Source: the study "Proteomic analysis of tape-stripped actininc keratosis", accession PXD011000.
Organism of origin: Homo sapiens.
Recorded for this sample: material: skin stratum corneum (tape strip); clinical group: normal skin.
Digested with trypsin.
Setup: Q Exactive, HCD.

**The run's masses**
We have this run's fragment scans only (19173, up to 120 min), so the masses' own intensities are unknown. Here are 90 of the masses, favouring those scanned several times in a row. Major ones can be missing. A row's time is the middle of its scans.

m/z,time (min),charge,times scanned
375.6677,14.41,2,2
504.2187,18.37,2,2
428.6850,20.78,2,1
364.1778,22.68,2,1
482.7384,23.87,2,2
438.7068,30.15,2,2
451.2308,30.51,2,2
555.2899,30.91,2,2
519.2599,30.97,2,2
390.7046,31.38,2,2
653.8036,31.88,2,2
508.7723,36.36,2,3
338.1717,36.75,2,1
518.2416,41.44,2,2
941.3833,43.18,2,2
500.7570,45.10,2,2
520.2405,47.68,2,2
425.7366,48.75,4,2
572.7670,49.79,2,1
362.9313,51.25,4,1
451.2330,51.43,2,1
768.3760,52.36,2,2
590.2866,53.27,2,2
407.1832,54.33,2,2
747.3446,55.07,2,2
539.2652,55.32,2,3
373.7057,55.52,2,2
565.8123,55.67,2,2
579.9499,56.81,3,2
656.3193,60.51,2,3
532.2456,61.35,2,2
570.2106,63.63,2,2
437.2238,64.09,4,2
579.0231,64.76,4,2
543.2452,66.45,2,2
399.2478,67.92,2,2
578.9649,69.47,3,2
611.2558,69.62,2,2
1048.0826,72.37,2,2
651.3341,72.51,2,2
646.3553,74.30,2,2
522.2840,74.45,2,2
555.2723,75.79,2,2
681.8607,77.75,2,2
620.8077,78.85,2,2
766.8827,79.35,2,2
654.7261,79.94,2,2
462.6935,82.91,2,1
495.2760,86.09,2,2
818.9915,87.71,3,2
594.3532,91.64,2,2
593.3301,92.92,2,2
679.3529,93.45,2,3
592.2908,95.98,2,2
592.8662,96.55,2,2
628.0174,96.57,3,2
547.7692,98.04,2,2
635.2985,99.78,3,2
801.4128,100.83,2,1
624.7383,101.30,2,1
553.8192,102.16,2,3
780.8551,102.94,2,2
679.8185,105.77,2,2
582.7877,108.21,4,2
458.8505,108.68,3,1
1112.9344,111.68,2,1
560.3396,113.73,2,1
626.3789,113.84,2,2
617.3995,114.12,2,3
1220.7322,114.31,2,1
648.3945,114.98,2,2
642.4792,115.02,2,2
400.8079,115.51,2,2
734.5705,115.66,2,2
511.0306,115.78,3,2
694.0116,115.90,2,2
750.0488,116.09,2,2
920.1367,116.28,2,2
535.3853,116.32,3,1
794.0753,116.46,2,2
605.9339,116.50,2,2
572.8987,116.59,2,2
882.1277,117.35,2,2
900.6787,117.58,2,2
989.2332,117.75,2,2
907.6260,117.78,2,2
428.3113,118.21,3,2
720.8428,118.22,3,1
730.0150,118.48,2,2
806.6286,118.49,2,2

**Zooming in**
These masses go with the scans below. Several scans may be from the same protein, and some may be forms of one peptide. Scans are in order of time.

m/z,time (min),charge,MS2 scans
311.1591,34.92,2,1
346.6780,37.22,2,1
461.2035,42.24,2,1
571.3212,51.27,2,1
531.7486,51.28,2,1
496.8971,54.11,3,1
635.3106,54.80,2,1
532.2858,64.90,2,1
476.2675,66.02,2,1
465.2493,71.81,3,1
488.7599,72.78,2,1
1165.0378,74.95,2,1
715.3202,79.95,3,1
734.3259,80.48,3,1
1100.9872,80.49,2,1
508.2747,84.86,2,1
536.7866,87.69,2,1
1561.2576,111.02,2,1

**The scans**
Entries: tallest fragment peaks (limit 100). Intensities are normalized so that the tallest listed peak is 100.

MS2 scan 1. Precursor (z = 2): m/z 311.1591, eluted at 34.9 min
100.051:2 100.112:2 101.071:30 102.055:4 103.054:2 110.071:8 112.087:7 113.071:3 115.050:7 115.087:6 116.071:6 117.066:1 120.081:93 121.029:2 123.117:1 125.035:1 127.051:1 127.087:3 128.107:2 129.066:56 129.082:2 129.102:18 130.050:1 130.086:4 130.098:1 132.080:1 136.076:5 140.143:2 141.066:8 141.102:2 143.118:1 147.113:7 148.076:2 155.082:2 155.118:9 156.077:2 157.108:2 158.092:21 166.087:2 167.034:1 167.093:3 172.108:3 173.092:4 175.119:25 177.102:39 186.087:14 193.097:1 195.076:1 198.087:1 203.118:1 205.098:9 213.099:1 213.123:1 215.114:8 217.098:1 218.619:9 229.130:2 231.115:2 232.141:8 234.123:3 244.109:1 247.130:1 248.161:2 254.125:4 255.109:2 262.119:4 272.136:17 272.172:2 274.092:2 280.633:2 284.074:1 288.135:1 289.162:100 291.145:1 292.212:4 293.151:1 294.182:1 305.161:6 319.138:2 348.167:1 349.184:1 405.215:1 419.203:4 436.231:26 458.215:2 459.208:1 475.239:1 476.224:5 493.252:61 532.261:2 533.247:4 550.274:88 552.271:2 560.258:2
Ions assigned: 175.119 (y1 +R), 232.141 (y2 +G), 289.162 (y3 +G), 436.231 (y4 +F), 218.619 (y4²⁺), 493.252 (y5 +G), 247.130 (y5²⁺), 550.274 (y6 +G), 129.066 (b2 +AG), 186.087 (b3 +G), 157.108 (y1-H2O), 215.114 (y2-NH3), 272.136 (y3-NH3), 419.203 (y4-NH3), 476.224 (y5-NH3), 533.247 (y6-NH3), 101.071 (a2), 158.092 (a3), 115.050 (int(GG)), 177.102 (int(GF-CO)), 205.098 (int(GF)), 262.119 (int(GGF)), 319.138 (int(GGFG)), 112.087 (imm(R-NH3)), 120.081 (imm(F))
Best match: AGGFGGR (prob. 99%)

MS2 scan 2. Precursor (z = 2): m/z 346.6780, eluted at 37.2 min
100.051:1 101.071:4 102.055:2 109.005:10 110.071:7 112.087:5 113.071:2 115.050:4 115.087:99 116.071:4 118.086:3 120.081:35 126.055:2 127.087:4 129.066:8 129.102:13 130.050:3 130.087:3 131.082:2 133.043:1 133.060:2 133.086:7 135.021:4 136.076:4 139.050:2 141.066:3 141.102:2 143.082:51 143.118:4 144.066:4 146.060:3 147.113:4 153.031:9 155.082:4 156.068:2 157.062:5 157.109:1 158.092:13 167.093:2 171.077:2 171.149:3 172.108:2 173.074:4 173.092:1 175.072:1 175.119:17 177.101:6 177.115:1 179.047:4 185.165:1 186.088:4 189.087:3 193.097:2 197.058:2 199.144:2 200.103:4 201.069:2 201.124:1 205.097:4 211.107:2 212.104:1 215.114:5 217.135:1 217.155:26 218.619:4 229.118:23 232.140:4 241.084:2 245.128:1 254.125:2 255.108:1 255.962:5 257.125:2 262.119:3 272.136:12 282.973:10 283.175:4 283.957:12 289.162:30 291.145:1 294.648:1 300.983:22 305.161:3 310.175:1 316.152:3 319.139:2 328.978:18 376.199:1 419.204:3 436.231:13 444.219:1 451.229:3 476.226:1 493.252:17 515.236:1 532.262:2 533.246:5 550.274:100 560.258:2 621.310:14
Compared with scan 1, the neutral mass is about 71.04 Da heavier. Recurring here: scan 1's y1, y2, y3, y4, y4²⁺, y5 and y6. Shifted by that mass: scan 1's b2 to 200.103 (b3 here), b3 to 257.125 (b4 here).
Ions assigned: 175.119 (y1 +R), 232.140 (y2 +G), 289.162 (y3 +G), 436.231 (y4 +F), 218.619 (y4²⁺), 493.252 (y5 +G), 550.274 (y6 +G), 621.310 (y7 +A), 143.082 (b2 +AA), 200.103 (b3 +G), 257.125 (b4 +G), 157.109 (y1-H2O), 158.092 (y1-NH3), 215.114 (y2-NH3), 272.136 (y3-NH3), 419.204 (y4-NH3), 476.226 (y5-NH3), 533.246 (y6-NH3), 115.087 (a2), 172.108 (a3), 101.071 (int(AG-CO)), 115.050 (int(GG)), 129.066 (int(AG)), 177.101 (int(GF-CO)), 186.088 (int(AGG)), 205.097 (int(GF)), 262.119 (int(GGF)), 319.139 (int(GGFG)), 112.087 (imm(R-NH3)), 120.081 (imm(F))
Best match: AAGGFGGR (prob. 99%)

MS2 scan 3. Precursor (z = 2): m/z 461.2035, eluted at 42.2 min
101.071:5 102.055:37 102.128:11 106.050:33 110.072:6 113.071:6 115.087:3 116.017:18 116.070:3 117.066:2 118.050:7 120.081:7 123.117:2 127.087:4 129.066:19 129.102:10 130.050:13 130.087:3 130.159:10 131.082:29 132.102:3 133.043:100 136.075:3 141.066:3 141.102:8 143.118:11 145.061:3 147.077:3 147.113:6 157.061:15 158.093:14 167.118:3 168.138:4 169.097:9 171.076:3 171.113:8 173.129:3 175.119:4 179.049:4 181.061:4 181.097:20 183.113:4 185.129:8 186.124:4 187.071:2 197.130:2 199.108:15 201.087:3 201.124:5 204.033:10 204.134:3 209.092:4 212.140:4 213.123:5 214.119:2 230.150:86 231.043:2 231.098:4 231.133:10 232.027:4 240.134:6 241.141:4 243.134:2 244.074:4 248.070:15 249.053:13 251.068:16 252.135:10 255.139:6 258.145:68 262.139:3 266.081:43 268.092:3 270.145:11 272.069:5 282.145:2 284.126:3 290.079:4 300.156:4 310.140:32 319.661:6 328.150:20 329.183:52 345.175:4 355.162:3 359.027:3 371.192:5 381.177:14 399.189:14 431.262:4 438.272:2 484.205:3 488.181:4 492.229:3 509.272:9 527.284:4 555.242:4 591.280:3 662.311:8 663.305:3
Ions assigned: 106.050 (y1 +S), 266.081 (y2 +C[Carbamidomethyl]), 258.145 (b2 +[Carbamidomethyl]-TV), 329.183 (b3 +A), 527.284 (b5 +PT), 248.070 (y2-H2O), 240.134 (b2-H2O), 509.272 (b5-H2O), 131.082 (a1), 230.150 (a2), 252.135 (int(APT-H2O)), 270.145 (int(APT)), 310.140 (int(PTE-H2O)), 328.150 (int(PTE)), 399.189 (int(APTE)), 488.181 (int(PTEC[Carbamidomethyl])), 102.055 (imm(E)), 133.043 (imm(C(cam)))
Best match: [Carbamidomethyl]-TVAPTEC[Carbamidomethyl]S (prob. 50%)

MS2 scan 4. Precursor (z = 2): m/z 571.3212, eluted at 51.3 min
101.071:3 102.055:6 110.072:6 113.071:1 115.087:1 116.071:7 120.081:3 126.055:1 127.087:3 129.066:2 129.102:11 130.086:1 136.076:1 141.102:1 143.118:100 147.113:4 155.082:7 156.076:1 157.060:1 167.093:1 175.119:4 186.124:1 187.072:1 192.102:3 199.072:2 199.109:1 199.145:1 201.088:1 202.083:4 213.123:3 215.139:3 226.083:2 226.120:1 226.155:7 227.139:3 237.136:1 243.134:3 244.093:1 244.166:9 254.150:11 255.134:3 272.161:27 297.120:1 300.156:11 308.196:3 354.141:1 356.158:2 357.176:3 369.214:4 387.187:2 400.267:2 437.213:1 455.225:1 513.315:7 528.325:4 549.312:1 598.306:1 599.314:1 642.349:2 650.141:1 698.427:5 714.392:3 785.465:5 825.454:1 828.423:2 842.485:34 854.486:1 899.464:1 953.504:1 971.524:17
Ions assigned: 147.113 (y1 +K), 244.166 (y2 +P), 400.267 (y3 +R), 528.325 (y4 +Q), 698.427 (y6 +GL), 785.465 (y7 +S), 842.485 (y8 +G), 971.524 (y9 +E), 300.156 (b2 +[Carbamidomethyl]-LE), 357.176 (b3 +G), 129.102 (y1-H2O), 130.086 (y1-NH3), 226.155 (y2-H2O), 227.139 (y2-NH3), 825.454 (y8-NH3), 143.118 (a1), 272.161 (a2), 187.072 (int(EG)), 202.083 (int(GSG)), 101.071 (imm(Q)), 102.055 (imm(E))
Best match: [Carbamidomethyl]-LEGSGLQRPK (prob. 90%)

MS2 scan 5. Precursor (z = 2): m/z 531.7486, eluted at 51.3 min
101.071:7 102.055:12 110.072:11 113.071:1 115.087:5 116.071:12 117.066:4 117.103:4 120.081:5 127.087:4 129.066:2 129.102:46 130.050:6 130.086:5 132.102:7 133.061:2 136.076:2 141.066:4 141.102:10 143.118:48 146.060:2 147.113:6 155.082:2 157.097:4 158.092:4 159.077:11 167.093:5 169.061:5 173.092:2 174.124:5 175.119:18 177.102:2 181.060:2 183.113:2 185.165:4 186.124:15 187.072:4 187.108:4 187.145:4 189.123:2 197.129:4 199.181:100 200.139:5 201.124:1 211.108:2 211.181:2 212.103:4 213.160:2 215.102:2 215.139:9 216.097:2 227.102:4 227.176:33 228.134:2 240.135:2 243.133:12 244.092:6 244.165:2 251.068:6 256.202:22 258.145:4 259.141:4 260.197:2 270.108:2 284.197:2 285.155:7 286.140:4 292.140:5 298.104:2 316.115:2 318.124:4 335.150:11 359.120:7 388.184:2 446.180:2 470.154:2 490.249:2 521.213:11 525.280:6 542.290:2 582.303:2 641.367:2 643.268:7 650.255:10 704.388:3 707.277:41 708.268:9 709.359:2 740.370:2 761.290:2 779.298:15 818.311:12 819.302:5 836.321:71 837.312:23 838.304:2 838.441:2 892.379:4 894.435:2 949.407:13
Ions assigned: 175.119 (y1 +R), 335.150 (y2 +C[Carbamidomethyl]), 521.213 (y3 +E[Carbamidomethyl]), 650.255 (y4 +E), 707.277 (y5 +G), 836.321 (y6 +E), 949.407 (y7 +L), 227.176 (b2 +LL), 158.092 (y1-NH3), 318.124 (y2-NH3), 818.311 (y6-H2O), 819.302 (y6-NH3), 199.181 (a2), 159.077 (int(EG-CO)), 169.061 (int(EG-H2O)), 187.072 (int(EG)), 215.139 (int(LE-CO)), 243.133 (int(LE)), 298.104 (int(EE[Carbamidomethyl]-H2O)), 316.115 (int(EE[Carbamidomethyl])), 102.055 (imm(E))
Best match: LLEGEE[Carbamidomethyl]C[Carbamidomethyl]R (prob. 80%); else LLEGE[Carbamidomethyl]EC[Carbamidomethyl]R (prob. 10%)
The peaks do not settle the modification site.

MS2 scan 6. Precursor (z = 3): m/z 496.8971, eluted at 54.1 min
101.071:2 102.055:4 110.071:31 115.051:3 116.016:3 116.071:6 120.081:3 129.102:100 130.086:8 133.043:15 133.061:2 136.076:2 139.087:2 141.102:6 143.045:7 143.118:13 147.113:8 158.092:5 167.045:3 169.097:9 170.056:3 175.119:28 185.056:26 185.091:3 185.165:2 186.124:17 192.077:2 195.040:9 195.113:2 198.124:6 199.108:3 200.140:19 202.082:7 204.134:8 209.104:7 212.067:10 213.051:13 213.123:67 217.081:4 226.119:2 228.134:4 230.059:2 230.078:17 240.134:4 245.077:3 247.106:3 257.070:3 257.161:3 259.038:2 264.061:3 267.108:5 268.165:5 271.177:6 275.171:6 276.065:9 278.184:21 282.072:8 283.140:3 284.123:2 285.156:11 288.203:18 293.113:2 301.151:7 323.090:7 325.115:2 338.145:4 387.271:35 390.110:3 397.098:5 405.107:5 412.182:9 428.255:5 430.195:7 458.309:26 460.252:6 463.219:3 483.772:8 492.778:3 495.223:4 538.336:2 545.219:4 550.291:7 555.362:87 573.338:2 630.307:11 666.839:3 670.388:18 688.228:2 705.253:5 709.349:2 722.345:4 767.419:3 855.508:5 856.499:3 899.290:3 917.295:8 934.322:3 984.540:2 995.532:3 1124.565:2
Ions assigned: 175.119 (y1 +R), 288.203 (y2 +I), 387.271 (y3 +V), 458.309 (y4 +A), 555.362 (y5 +P), 278.184 (y5²⁺), 670.388 (y6 +D), 855.508 (y8 +GK), 428.255 (y8²⁺), 984.540 (y9 +E), 492.778 (y9²⁺), 550.291 (y10²⁺ +D), 630.307 (y11²⁺ +C[Carbamidomethyl]), 230.078 (b2 +DN), 390.110 (b3 +C[Carbamidomethyl]), 934.322 (b8), 158.092 (y1-NH3), 271.177 (y2-NH3), 538.336 (y5-NH3), 483.772 (y9-H2O²⁺), 212.067 (b2-H2O), 213.051 (b2-NH3), 917.295 (b8-NH3), 202.082 (a2), 268.165 (int(PAV)), 284.123 (int(DPA)), 301.151 (int(GKD)), 405.107 (int(C[Carbamidomethyl]DE)), 430.195 (int(DEGK)), 102.055 (imm(E)), 133.043 (imm(C(cam)))
Best match: DNC[Carbamidomethyl]DEGKDPAVIR (prob. 99%)

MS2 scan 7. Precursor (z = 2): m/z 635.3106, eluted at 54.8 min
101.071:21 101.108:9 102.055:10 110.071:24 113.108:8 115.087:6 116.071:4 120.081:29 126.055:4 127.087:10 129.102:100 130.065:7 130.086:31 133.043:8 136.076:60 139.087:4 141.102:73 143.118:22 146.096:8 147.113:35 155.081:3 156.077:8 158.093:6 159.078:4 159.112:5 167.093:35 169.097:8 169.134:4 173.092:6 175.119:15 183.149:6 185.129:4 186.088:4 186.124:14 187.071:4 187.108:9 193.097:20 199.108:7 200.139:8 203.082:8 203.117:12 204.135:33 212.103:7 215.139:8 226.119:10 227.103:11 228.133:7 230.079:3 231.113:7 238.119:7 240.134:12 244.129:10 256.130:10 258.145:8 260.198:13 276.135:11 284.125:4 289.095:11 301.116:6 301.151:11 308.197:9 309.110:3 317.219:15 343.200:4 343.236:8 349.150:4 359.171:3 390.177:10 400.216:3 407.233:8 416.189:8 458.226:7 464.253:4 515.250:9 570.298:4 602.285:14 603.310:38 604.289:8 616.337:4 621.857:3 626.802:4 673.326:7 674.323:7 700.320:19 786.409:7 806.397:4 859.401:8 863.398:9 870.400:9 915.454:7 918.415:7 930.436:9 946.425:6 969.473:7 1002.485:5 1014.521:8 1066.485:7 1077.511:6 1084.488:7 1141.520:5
Ions assigned: 147.113 (y1 +K), 260.198 (y2 +I), 407.233 (y3 +M[Oxidation]), 570.298 (y4 +Y), 870.400 (y7 +DNA), 969.473 (y8 +V), 1084.488 (y9 +D), 186.124 (b1 +[Carbamidomethyl]-K), 301.151 (b2 +D), 400.216 (b3 +V), 515.250 (b4 +D), 700.320 (b6 +NA), 863.398 (b7 +Y), 129.102 (y1-H2O), 130.086 (y1-NH3), 343.236 (y3-CH4SO), 1066.485 (y9-H2O), 284.125 (b2-NH3), 946.425 (b8-CH4SO), 603.310 (prec-CH4SO²⁺), 626.802 (prec-NH3²⁺), 301.116 (int(DNA)), 349.150 (int(NAY)), 101.108 (imm(K)), 136.076 (imm(Y))
Best match: [Carbamidomethyl]-KDVDNAYM[Oxidation]IK (prob. 70%); else K[Carbamidomethyl]DVDNAYM[Oxidation]IK (prob. 5%)
The peaks do not settle the modification site.

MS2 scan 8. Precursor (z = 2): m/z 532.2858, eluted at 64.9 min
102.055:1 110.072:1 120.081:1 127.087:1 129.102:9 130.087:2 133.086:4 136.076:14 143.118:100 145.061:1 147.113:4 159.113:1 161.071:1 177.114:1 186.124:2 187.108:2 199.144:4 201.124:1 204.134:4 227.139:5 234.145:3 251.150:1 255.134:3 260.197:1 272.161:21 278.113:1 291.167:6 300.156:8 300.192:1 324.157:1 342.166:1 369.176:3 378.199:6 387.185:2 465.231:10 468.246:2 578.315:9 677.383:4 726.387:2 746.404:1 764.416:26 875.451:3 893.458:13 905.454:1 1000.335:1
Ions assigned: 147.113 (y1 +K), 204.134 (y2 +G), 291.167 (y3 +S), 378.199 (y4 +S), 465.231 (y5 +S), 578.315 (y6 +L), 677.383 (y7 +V), 764.416 (y8 +S), 893.458 (y9 +E), 300.156 (b2 +[Carbamidomethyl]-IE), 387.185 (b3 +S), 129.102 (y1-H2O), 130.087 (y1-NH3), 186.124 (y2-H2O), 187.108 (y2-NH3), 746.404 (y8-H2O), 875.451 (y9-H2O), 369.176 (b3-H2O), 468.246 (b4-H2O), 143.118 (a1), 272.161 (a2), 145.061 (int(SG)), 201.124 (int(LS)), 300.192 (int(SVL)), 102.055 (imm(E))
Best match: [Carbamidomethyl]-IESVLSSSGK (prob. 85%)

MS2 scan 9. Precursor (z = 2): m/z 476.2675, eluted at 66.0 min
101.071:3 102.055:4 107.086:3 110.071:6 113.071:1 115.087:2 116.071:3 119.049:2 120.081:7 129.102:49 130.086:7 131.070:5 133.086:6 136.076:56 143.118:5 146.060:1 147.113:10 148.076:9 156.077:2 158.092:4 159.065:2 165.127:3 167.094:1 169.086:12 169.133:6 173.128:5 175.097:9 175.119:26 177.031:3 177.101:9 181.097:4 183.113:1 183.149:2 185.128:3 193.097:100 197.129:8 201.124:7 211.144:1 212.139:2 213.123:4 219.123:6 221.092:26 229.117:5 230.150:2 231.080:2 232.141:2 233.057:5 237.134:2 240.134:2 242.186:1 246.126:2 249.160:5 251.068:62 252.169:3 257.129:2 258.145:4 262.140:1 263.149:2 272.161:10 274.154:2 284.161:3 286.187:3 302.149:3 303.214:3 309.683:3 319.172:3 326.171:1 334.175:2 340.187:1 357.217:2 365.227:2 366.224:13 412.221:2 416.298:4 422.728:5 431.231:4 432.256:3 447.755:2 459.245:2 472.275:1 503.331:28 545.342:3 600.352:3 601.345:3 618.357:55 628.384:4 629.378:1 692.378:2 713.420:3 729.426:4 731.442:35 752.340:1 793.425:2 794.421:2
Ions assigned: 175.119 (y1 +R), 303.214 (y2 +K), 416.298 (y3 +L), 503.331 (y4 +S), 252.169 (y4²⁺), 618.357 (y5 +D), 309.683 (y5²⁺), 731.442 (y6 +I), 366.224 (y6²⁺), 447.755 (y7²⁺ +Y), 221.092 (b2 +GY), 334.175 (b3 +I), 158.092 (y1-NH3), 286.187 (y2-NH3), 600.352 (y5-H2O), 357.217 (y6-H2O²⁺), 193.097 (a2), 173.128 (int(SL-CO)), 183.113 (int(SL-H2O)), 201.124 (int(SL)), 229.117 (int(ID)), 242.186 (int(LK)), 136.076 (imm(Y))
Best match: GYIDSLKR (prob. 90%); else GYIDLSKR (prob. 10%)
The evidence is split between these peptides.

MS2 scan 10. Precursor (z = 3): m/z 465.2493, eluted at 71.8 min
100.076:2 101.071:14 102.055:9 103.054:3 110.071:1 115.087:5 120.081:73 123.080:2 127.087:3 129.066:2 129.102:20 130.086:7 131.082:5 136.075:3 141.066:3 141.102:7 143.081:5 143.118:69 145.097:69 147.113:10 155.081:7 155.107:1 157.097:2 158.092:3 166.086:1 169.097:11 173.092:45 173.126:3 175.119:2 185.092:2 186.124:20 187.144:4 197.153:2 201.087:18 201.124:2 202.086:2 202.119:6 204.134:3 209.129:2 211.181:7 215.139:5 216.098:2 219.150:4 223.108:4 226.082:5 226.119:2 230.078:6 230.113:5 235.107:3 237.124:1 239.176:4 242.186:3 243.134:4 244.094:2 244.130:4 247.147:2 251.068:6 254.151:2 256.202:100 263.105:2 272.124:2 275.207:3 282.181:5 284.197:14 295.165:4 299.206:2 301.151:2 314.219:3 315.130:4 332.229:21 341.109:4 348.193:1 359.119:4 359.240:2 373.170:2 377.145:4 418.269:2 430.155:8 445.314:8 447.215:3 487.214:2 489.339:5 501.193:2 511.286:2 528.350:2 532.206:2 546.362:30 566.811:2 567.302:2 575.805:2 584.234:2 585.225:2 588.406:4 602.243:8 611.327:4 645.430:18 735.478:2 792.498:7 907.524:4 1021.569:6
Ions assigned: 147.113 (y1 +K), 332.229 (y2 +K[Carbamidomethyl]), 445.314 (y3 +L), 546.362 (y4 +T), 645.430 (y5 +V), 792.498 (y6 +F), 907.524 (y7 +D), 1021.569 (y8 +N), 511.286 (y8²⁺), 575.805 (y9²⁺ +E), 611.327 (y10²⁺ +A), 173.092 (b2 +TA), 244.130 (b3 +A), 373.170 (b4 +E), 487.214 (b5 +N), 602.243 (b6 +D), 129.102 (y1-H2O), 130.086 (y1-NH3), 314.219 (y2-H2O), 528.350 (y4-H2O), 567.302 (y9-NH3²⁺), 155.081 (b2-H2O), 226.119 (b3-H2O), 584.234 (b6-H2O), 145.097 (a2), 115.087 (int(AA-CO)), 143.081 (int(AA)), 187.144 (int(TL-CO)), 201.087 (int(AE)), 201.124 (int(VT)), 215.139 (int(TL)), 216.098 (int(EN-CO)), 219.150 (int(FV-CO)), 226.082 (int(EN-H2O)), 230.078 (int(ND)), 235.107 (int(DF-CO)), 244.094 (int(EN)), 247.147 (int(FV)), 263.105 (int(DF)), 272.124 (int(AAE)), 299.206 (int(LK[Carbamidomethyl])), 315.130 (int(AEN)), 341.109 (int(END-H2O)), 348.193 (int(FVT)), 359.119 (int(END)), 377.145 (int(NDF)), 430.155 (int(AEND)), 102.055 (imm(E)), 120.081 (imm(F))
Best match: TAAENDFVTLK[Carbamidomethyl]K (prob. 75%)

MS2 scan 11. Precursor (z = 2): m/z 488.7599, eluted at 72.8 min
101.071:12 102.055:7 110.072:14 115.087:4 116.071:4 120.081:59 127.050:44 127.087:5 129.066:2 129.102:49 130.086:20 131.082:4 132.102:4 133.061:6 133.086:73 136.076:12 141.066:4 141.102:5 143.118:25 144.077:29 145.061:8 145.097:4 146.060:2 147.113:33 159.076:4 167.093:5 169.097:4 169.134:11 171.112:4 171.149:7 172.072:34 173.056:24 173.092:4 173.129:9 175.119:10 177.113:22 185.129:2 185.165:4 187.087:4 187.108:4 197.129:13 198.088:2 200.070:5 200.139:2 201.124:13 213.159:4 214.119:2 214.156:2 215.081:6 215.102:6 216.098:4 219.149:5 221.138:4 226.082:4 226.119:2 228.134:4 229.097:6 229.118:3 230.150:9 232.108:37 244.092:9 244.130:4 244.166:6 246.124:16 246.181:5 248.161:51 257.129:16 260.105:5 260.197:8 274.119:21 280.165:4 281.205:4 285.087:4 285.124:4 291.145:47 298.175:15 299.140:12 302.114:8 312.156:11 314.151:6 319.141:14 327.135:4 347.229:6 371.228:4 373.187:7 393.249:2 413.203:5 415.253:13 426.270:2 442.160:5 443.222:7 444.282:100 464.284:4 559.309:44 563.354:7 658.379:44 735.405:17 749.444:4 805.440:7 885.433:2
Ions assigned: 147.113 (y1 +K), 248.161 (y2 +T), 347.229 (y3 +V), 444.282 (y4 +P), 559.309 (y5 +D), 658.379 (y6 +V), 805.440 (y7 +F), 172.072 (b1 +[Carbamidomethyl]-N), 319.141 (b2 +F), 129.102 (y1-H2O), 130.086 (y1-NH3), 230.150 (y2-H2O), 426.270 (y4-H2O), 302.114 (b2-NH3), 144.077 (a1), 291.145 (a2), 280.165 (int(PVT-H2O)), 298.175 (int(PVT)), 312.156 (int(VDP)), 413.203 (int(DPVT)), 120.081 (imm(F))
Best match: [Carbamidomethyl]-NFVDPVTK (prob. 85%)

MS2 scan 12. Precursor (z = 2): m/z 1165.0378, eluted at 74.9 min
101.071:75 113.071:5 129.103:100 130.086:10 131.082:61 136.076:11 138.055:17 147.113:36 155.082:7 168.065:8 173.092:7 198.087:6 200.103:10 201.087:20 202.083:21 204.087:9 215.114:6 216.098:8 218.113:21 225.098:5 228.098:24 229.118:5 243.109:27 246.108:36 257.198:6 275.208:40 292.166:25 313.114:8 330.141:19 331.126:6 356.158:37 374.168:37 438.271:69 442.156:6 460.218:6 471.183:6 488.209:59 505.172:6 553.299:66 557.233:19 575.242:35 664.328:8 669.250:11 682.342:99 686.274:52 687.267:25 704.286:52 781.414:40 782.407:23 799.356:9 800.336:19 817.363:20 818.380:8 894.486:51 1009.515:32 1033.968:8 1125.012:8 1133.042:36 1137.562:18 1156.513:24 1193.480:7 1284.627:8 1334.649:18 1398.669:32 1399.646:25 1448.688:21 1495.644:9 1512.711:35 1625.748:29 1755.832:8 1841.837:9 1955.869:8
Ions assigned: 147.113 (y1 +K), 275.208 (y2 +K), 438.271 (y3 +Y), 553.299 (y4 +D), 682.342 (y5 +E), 781.414 (y6 +V), 894.486 (y7 +L), 1009.515 (y8 +D), 1137.562 (y9 +Q), 1284.627 (y10 +M[Oxidation]), 1398.669 (y11 +N), 1512.711 (y12 +N), 1841.837 (y15 +SEL), 1955.869 (y16 +N), 246.108 (b2 +[Carbamidomethyl]-TS), 374.168 (b3 +Q), 488.209 (b4 +N), 575.242 (b5 +S), 704.286 (b6 +E), 817.363 (b7 +L), 129.103 (y1-H2O), 130.086 (y1-NH3), 257.198 (y2-H2O), 664.328 (y5-H2O), 1495.644 (y12-NH3), 1033.968 (y17-NH3²⁺), 228.098 (b2-H2O), 356.158 (b3-H2O), 471.183 (b4-NH3), 557.233 (b5-H2O), 686.274 (b6-H2O), 687.267 (b6-NH3), 799.356 (b7-H2O), 800.336 (b7-NH3), 131.082 (a1), 218.113 (a2), 460.218 (a4), 1133.042 (prec-CH4SO²⁺), 1156.513 (prec-NH3²⁺), 198.087 (int(SQ-H2O)), 202.083 (int(NS)), 215.114 (int(QN-CO)), 216.098 (int(SQ)), 229.118 (int(DL)), 243.109 (int(QN)), 292.166 (int(YK)), 313.114 (int(NSE-H2O)), 330.141 (int(SQN)), 331.126 (int(NSE)), 505.172 (int(NM[Oxidation]QD)), 101.071 (imm(Q)), 136.076 (imm(Y))
Best match: [Carbamidomethyl]-TSQNSELNNM[Oxidation]QDLVEDYKK (prob. 75%)

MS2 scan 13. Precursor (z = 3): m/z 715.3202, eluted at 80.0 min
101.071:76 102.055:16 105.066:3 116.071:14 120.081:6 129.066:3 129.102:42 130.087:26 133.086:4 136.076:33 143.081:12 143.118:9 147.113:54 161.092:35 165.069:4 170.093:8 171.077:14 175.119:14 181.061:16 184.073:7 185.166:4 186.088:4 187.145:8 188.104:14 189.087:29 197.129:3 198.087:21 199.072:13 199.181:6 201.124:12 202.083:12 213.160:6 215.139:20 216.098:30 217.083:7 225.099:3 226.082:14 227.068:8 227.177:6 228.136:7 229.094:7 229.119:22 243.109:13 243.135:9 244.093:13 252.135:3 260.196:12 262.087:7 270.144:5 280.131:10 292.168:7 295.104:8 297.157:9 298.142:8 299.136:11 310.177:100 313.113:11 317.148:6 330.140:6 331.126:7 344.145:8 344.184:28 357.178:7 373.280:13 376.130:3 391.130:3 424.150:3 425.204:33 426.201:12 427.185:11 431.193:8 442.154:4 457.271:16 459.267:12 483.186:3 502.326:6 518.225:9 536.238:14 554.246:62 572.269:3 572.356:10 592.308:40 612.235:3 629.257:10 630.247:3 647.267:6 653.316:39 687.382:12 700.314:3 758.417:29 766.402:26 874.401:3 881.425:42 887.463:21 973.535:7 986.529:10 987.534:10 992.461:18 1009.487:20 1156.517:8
Ions assigned: 147.113 (y1 +K), 310.177 (y2 +Y), 425.204 (y3 +D), 554.246 (y4 +E), 653.316 (y5 +V), 766.402 (y6 +L), 881.425 (y7 +D), 1009.487 (y8 +Q), 1156.517 (y9 +M[Oxidation]), 189.087 (b2 +TS), 317.148 (b3 +Q), 431.193 (b4 +N), 518.225 (b5 +S), 647.267 (b6 +E), 874.401 (b8 +LN), 129.102 (y1-H2O), 130.087 (y1-NH3), 292.168 (y2-H2O), 536.238 (y4-H2O), 992.461 (y8-NH3), 171.077 (b2-H2O), 299.136 (b3-H2O), 629.257 (b6-H2O), 630.247 (b6-NH3), 161.092 (a2), 184.073 (int(NS-H2O)), 185.166 (int(LV-CO)), 188.104 (int(SQ-CO)), 198.087 (int(SQ-H2O)), 199.072 (int(SE-H2O)), 201.124 (int(DL-CO)), 202.083 (int(NS)), 213.160 (int(LV)), 215.139 (int(EL-CO)), 216.098 (int(SQ)), 217.083 (int(SE)), 228.136 (int(LN)), 229.094 (int(NN)), 229.119 (int(DL)), 243.109 (int(QN)), 243.135 (int(EL)), 244.093 (int(QD)), 262.087 (int(NM[Oxidation])), 313.113 (int(NSE-H2O)), 330.140 (int(SQN)), 331.126 (int(NSE)), 344.145 (int(VED)), 357.178 (int(ELN)), 376.130 (int(NNM[Oxidation])), 391.130 (int(M[Oxidation]QD)), 101.071 (imm(Q)), 102.055 (imm(E)), 136.076 (imm(Y))
Best match: TSQNSELNNM[Oxidation]QDLVEDYK (prob. 99%)

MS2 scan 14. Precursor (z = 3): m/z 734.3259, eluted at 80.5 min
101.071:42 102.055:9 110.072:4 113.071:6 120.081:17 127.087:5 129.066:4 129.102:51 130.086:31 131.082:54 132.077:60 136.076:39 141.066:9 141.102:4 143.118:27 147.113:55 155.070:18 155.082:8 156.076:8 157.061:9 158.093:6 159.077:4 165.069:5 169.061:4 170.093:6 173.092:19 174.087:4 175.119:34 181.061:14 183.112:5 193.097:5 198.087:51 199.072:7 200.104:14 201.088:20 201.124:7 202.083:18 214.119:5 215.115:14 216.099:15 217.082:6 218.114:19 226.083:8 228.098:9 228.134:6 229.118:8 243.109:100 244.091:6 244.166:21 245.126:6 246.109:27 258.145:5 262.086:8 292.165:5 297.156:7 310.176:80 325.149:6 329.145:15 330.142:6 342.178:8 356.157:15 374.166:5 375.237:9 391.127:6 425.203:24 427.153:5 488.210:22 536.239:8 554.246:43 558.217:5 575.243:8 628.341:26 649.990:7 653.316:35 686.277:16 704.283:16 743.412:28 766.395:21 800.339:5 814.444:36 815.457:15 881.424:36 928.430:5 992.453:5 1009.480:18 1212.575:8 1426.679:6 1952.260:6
Relative to scan 13, the neutral mass is about 57.02 Da heavier. The peaks in common include scan 13's y1, y2, y3, y4, y5, y6, y7 and y8. Shifted by that mass: scan 13's b2 to 246.109, b3 to 374.166, b4 to 488.210, b5 to 575.243, b6 to 704.283.
Ions assigned: 147.113 (y1 +K), 310.176 (y2 +Y), 425.203 (y3 +D), 554.246 (y4 +E), 653.316 (y5 +V), 766.395 (y6 +L), 881.424 (y7 +D), 1009.480 (y8 +Q), 159.077 (b1 +[Carbamidomethyl]-T), 246.109 (b2 +S), 374.166 (b3 +Q), 488.210 (b4 +N), 575.243 (b5 +S), 704.283 (b6 +E), 129.102 (y1-H2O), 130.086 (y1-NH3), 292.165 (y2-H2O), 536.239 (y4-H2O), 992.453 (y8-NH3), 228.098 (b2-H2O), 356.157 (b3-H2O), 558.217 (b5-NH3), 686.277 (b6-H2O), 800.339 (b7-NH3), 131.082 (a1), 218.114 (a2), 330.142 (int(SQN)), 342.178 (int(LNN)), 391.127 (int(M[Oxidation]QD)), 101.071 (imm(Q)), 102.055 (imm(E)), 136.076 (imm(Y))
Best match: [Carbamidomethyl]-TSQNSELNNM[Oxidation]QDLVEDYK (prob. 85%)

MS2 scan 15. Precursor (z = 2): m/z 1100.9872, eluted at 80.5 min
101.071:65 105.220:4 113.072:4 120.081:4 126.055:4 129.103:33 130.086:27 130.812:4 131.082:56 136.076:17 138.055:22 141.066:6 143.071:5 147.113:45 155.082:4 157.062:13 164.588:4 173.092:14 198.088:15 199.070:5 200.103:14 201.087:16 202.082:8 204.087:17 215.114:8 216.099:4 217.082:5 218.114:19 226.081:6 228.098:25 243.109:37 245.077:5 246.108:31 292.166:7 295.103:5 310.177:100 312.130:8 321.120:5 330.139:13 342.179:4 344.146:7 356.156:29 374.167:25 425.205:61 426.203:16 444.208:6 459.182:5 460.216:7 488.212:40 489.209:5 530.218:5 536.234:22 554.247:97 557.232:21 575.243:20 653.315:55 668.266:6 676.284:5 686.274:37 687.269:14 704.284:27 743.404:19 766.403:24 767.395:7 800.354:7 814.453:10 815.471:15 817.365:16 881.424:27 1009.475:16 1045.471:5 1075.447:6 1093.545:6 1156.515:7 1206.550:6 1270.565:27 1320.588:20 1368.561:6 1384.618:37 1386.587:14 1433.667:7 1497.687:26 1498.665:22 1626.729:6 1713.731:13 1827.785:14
The same neutral mass as scan 14, in a different charge state and at about the same time. Shared peaks include scan 14's y1, y2, y3, y4, y5, y6, y7 and y8.
Ions assigned: 147.113 (y1 +K), 310.177 (y2 +Y), 425.205 (y3 +D), 554.247 (y4 +E), 653.315 (y5 +V), 766.403 (y6 +L), 881.424 (y7 +D), 1009.475 (y8 +Q), 1156.515 (y9 +M[Oxidation]), 1270.565 (y10 +N), 1384.618 (y11 +N), 1497.687 (y12 +L), 1626.729 (y13 +E), 1827.785 (y15 +NS), 246.108 (b2 +[Carbamidomethyl]-TS), 374.167 (b3 +Q), 488.212 (b4 +N), 575.243 (b5 +S), 704.284 (b6 +E), 817.365 (b7 +L), 1045.471 (b9 +NN), 129.103 (y1-H2O), 130.086 (y1-NH3), 292.166 (y2-H2O), 536.234 (y4-H2O), 228.098 (b2-H2O), 356.156 (b3-H2O), 557.232 (b5-H2O), 686.274 (b6-H2O), 687.269 (b6-NH3), 800.354 (b7-NH3), 131.082 (a1), 218.114 (a2), 460.216 (a4), 198.088 (int(SQ-H2O)), 199.070 (int(SE-H2O)), 202.082 (int(NS)), 215.114 (int(QN-CO)), 216.099 (int(SQ)), 217.082 (int(SE)), 243.109 (int(QN)), 245.077 (int(ED)), 312.130 (int(SQN-H2O)), 330.139 (int(SQN)), 342.179 (int(LNN)), 344.146 (int(VED)), 444.208 (int(NSEL)), 459.182 (int(QNSE)), 101.071 (imm(Q)), 136.076 (imm(Y))
Best match: [Carbamidomethyl]-TSQNSELNNM[Oxidation]QDLVEDYK (prob. 75%)

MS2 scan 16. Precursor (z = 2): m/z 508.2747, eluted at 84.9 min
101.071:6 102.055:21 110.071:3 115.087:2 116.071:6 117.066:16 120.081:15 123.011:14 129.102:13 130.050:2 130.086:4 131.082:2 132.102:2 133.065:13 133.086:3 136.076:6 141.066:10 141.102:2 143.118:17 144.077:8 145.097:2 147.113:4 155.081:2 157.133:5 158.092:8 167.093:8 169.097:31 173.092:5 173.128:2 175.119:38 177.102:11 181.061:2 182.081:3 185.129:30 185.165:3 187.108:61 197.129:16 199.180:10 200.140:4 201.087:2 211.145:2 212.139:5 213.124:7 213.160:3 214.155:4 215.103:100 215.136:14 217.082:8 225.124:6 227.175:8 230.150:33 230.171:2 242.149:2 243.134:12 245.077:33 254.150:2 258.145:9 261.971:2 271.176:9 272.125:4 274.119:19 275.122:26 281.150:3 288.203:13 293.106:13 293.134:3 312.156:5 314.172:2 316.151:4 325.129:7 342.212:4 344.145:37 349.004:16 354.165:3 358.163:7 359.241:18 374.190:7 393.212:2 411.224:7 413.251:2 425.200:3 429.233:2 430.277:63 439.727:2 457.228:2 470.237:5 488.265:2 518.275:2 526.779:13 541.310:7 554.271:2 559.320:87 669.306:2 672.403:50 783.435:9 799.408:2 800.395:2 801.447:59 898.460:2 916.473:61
Ions assigned: 175.119 (y1 +R), 288.203 (y2 +L), 359.241 (y3 +A), 430.277 (y4 +A), 559.320 (y5 +E), 672.403 (y6 +L), 801.447 (y7 +E), 916.473 (y8 +D), 215.103 (b2 +VD), 344.145 (b3 +E), 457.228 (b4 +L), 158.092 (y1-NH3), 271.176 (y2-NH3), 342.212 (y3-NH3), 413.251 (y4-NH3), 541.310 (y5-H2O), 783.435 (y7-H2O), 898.460 (y8-H2O), 187.108 (a2), 316.151 (a3), 429.233 (a4), 157.133 (int(AL-CO)), 173.092 (int(EA-CO)), 185.129 (int(AL)), 201.087 (int(EA)), 217.082 (int(DE-CO)), 225.124 (int(EL-H2O)), 243.134 (int(EL)), 245.077 (int(DE)), 272.125 (int(EAA)), 314.172 (int(LEA)), 358.163 (int(DEL)), 102.055 (imm(E))
Best match: VDELEAALR (prob. 99%)

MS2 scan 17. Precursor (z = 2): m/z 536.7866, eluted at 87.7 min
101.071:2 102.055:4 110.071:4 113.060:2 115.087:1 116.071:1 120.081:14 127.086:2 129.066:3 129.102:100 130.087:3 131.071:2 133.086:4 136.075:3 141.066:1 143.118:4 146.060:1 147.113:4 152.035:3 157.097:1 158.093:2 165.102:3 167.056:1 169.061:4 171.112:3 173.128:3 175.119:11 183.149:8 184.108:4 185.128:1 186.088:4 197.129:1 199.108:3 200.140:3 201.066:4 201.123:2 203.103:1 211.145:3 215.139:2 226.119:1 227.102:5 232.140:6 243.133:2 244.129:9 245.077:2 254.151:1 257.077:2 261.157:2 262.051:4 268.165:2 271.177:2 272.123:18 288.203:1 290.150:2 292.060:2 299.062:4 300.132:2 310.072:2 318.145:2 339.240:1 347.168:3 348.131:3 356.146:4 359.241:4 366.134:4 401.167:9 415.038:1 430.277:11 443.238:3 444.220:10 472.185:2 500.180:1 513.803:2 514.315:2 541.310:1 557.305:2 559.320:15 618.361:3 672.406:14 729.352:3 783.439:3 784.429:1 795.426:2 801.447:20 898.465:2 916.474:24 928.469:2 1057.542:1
Relative to scan 16, this peptide measures about 57.02 Da heavier. Recurring here: scan 16's y1, y2, y3, y4, y5, y6, y7 and y8. Shifted by that mass: scan 16's b2 to 272.123, b3 to 401.167.
Ions assigned: 175.119 (y1 +R), 288.203 (y2 +L), 359.241 (y3 +A), 430.277 (y4 +A), 559.320 (y5 +E), 672.406 (y6 +L), 801.447 (y7 +E), 916.474 (y8 +D), 157.097 (b1 +[Carbamidomethyl]-V), 272.123 (b2 +D), 401.167 (b3 +E), 158.093 (y1-NH3), 271.177 (y2-NH3), 541.310 (y5-H2O), 783.439 (y7-H2O), 129.102 (a1), 244.129 (a2), 185.128 (int(AL)), 215.139 (int(EL-CO)), 243.133 (int(EL)), 245.077 (int(DE)), 102.055 (imm(E))
Best match: [Carbamidomethyl]-VDELEAALR (prob. 85%)

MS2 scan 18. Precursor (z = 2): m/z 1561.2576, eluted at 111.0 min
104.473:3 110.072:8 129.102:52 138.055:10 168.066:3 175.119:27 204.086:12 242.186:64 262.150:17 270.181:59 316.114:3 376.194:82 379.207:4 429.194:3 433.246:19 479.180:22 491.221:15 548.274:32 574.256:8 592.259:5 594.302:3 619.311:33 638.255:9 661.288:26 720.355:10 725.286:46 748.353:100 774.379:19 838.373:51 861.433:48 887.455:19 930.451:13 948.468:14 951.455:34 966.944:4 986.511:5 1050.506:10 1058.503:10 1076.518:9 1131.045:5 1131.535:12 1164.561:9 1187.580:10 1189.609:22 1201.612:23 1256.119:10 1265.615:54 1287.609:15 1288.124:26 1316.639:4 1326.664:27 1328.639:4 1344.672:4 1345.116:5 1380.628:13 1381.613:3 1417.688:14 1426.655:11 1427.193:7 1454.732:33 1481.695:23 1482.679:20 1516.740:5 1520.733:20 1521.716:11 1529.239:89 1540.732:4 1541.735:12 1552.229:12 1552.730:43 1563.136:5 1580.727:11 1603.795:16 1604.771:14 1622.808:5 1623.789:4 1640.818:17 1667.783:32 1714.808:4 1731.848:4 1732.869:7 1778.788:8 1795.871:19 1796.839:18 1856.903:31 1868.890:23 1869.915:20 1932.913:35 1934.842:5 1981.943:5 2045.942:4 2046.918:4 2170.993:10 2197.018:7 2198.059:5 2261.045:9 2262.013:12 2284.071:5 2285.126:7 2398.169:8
Ions assigned: 175.119 (y1 +R), 262.150 (y2 +S), 376.194 (y3 +N), 491.221 (y4 +D), 638.255 (y5 +M[Oxidation]), 725.286 (y6 +S), 838.373 (y7 +L), 951.455 (y8 +I), 1050.506 (y9 +V), 1164.561 (y10 +N), 1265.615 (y11 +T), 1380.628 (y12 +D), 1481.695 (y13 +T), 1667.783 (y15 +SV), 1795.871 (y16 +Q), 1932.913 (y17 +H), 966.944 (y17²⁺), 2261.045 (y20 +SQI), 1131.045 (y20²⁺), 1187.580 (y21²⁺ +I), 1287.609 (y23²⁺ +AE), 1345.116 (y24²⁺ +D), 1426.655 (y25²⁺ +Y), 270.181 (b2 +[Carbamidomethyl]-VL), 433.246 (b3 +Y), 548.274 (b4 +D), 619.311 (b5 +A), 748.353 (b6 +E), 861.433 (b7 +I), 948.468 (b8 +S), 1076.518 (b9 +Q), 1189.609 (b10 +I), 1326.664 (b11 +H), 1454.732 (b12 +Q), 1541.735 (b13 +S), 1640.818 (b14 +V), 1856.903 (b16 +TD), 574.256 (y5-CH4SO), 661.288 (y6-CH4SO), 887.455 (y8-CH4SO), 1201.612 (y11-CH4SO), 1316.639 (y12-CH4SO), 1603.795 (y15-CH4SO), 1731.848 (y16-CH4SO), 1778.788 (y16-NH3), 1417.688 (y25-H2O²⁺), 930.451 (b8-H2O), 1058.503 (b9-H2O), 1622.808 (b14-H2O), 1623.789 (b14-NH3), 129.102 (a1), 242.186 (a2), 720.355 (a6), 1552.229 (prec-H2O²⁺), 1552.730 (prec-NH3²⁺), 316.114 (int(DAE)), 379.207 (int(QIH)), 429.194 (int(DAEI)), 479.180 (int(YDAE)), 110.072 (imm(H))
Best match: [Carbamidomethyl]-VLYDAEISQIHQSVTDTNVILSM[Oxidation]DNSR (prob. 75%)

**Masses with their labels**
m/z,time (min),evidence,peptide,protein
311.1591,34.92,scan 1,AGGFGGR,KRT2 (or a close relative)
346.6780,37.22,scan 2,AAGGFGGR,KRT2 (or a close relative)
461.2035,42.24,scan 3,[Carbamidomethyl]-TVAPTEC[Carbamidomethyl]S (uncertain),"Immunoglobulin lambda-1 light chain (P0DOX8) (or a close relative), if the peptide is right"
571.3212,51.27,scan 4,[Carbamidomethyl]-LEGSGLQRPK,TGM1
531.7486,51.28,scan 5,LLEGEE[Carbamidomethyl]C[Carbamidomethyl]R (site uncertain),KRT2 (or a close relative)
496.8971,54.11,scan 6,DNC[Carbamidomethyl]DEGKDPAVIR,GM2A
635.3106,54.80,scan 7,[Carbamidomethyl]-KDVDNAYM[Oxidation]IK (uncertain),"KRT2 (or a close relative), if the peptide is right"
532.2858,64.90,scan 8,[Carbamidomethyl]-IESVLSSSGK,GM2A
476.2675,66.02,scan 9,GYIDSLKR,KRT2 (or a close relative)
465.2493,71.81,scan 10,TAAENDFVTLK[Carbamidomethyl]K (uncertain),"KRT2 (or a close relative), if the peptide is right"
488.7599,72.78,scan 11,[Carbamidomethyl]-NFVDPVTK,DSP
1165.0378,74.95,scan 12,[Carbamidomethyl]-TSQNSELNNM[Oxidation]QDLVEDYKK (uncertain),"KRT2 (or a close relative), if the peptide is right"
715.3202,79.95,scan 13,TSQNSELNNM[Oxidation]QDLVEDYK,KRT2 (or a close relative)
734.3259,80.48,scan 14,[Carbamidomethyl]-TSQNSELNNM[Oxidation]QDLVEDYK,KRT2 (or a close relative)
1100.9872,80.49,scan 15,[Carbamidomethyl]-TSQNSELNNM[Oxidation]QDLVEDYK (uncertain),"KRT2 (or a close relative), if the peptide is right"
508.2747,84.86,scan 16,VDELEAALR,KRT78 (or a close relative)
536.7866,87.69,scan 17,[Carbamidomethyl]-VDELEAALR,KRT78 (or a close relative)
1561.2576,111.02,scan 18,[Carbamidomethyl]-VLYDAEISQIHQSVTDTNVILSM[Oxidation]DNSR (uncertain),"KRT2 (or a close relative), if the peptide is right"

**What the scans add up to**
- Scans 1, 2, 5, 9, 13 and 14: 5 peptides of Keratin, type II cytoskeletal 2 epidermal (KRT2, P35908). These scans cover residues 85-92, 231-238, 248-265 and 483-490 of its 639 residues. 2 of the peptides could also come from a close relative. Scans 7, 10, 12, 15 and 18 may belong here too.
- Scans 6 and 8: 2 peptides of Ganglioside GM2 activator (GM2A, P17900). These scans cover residues 37-49 and 170-179 of its 193 residues.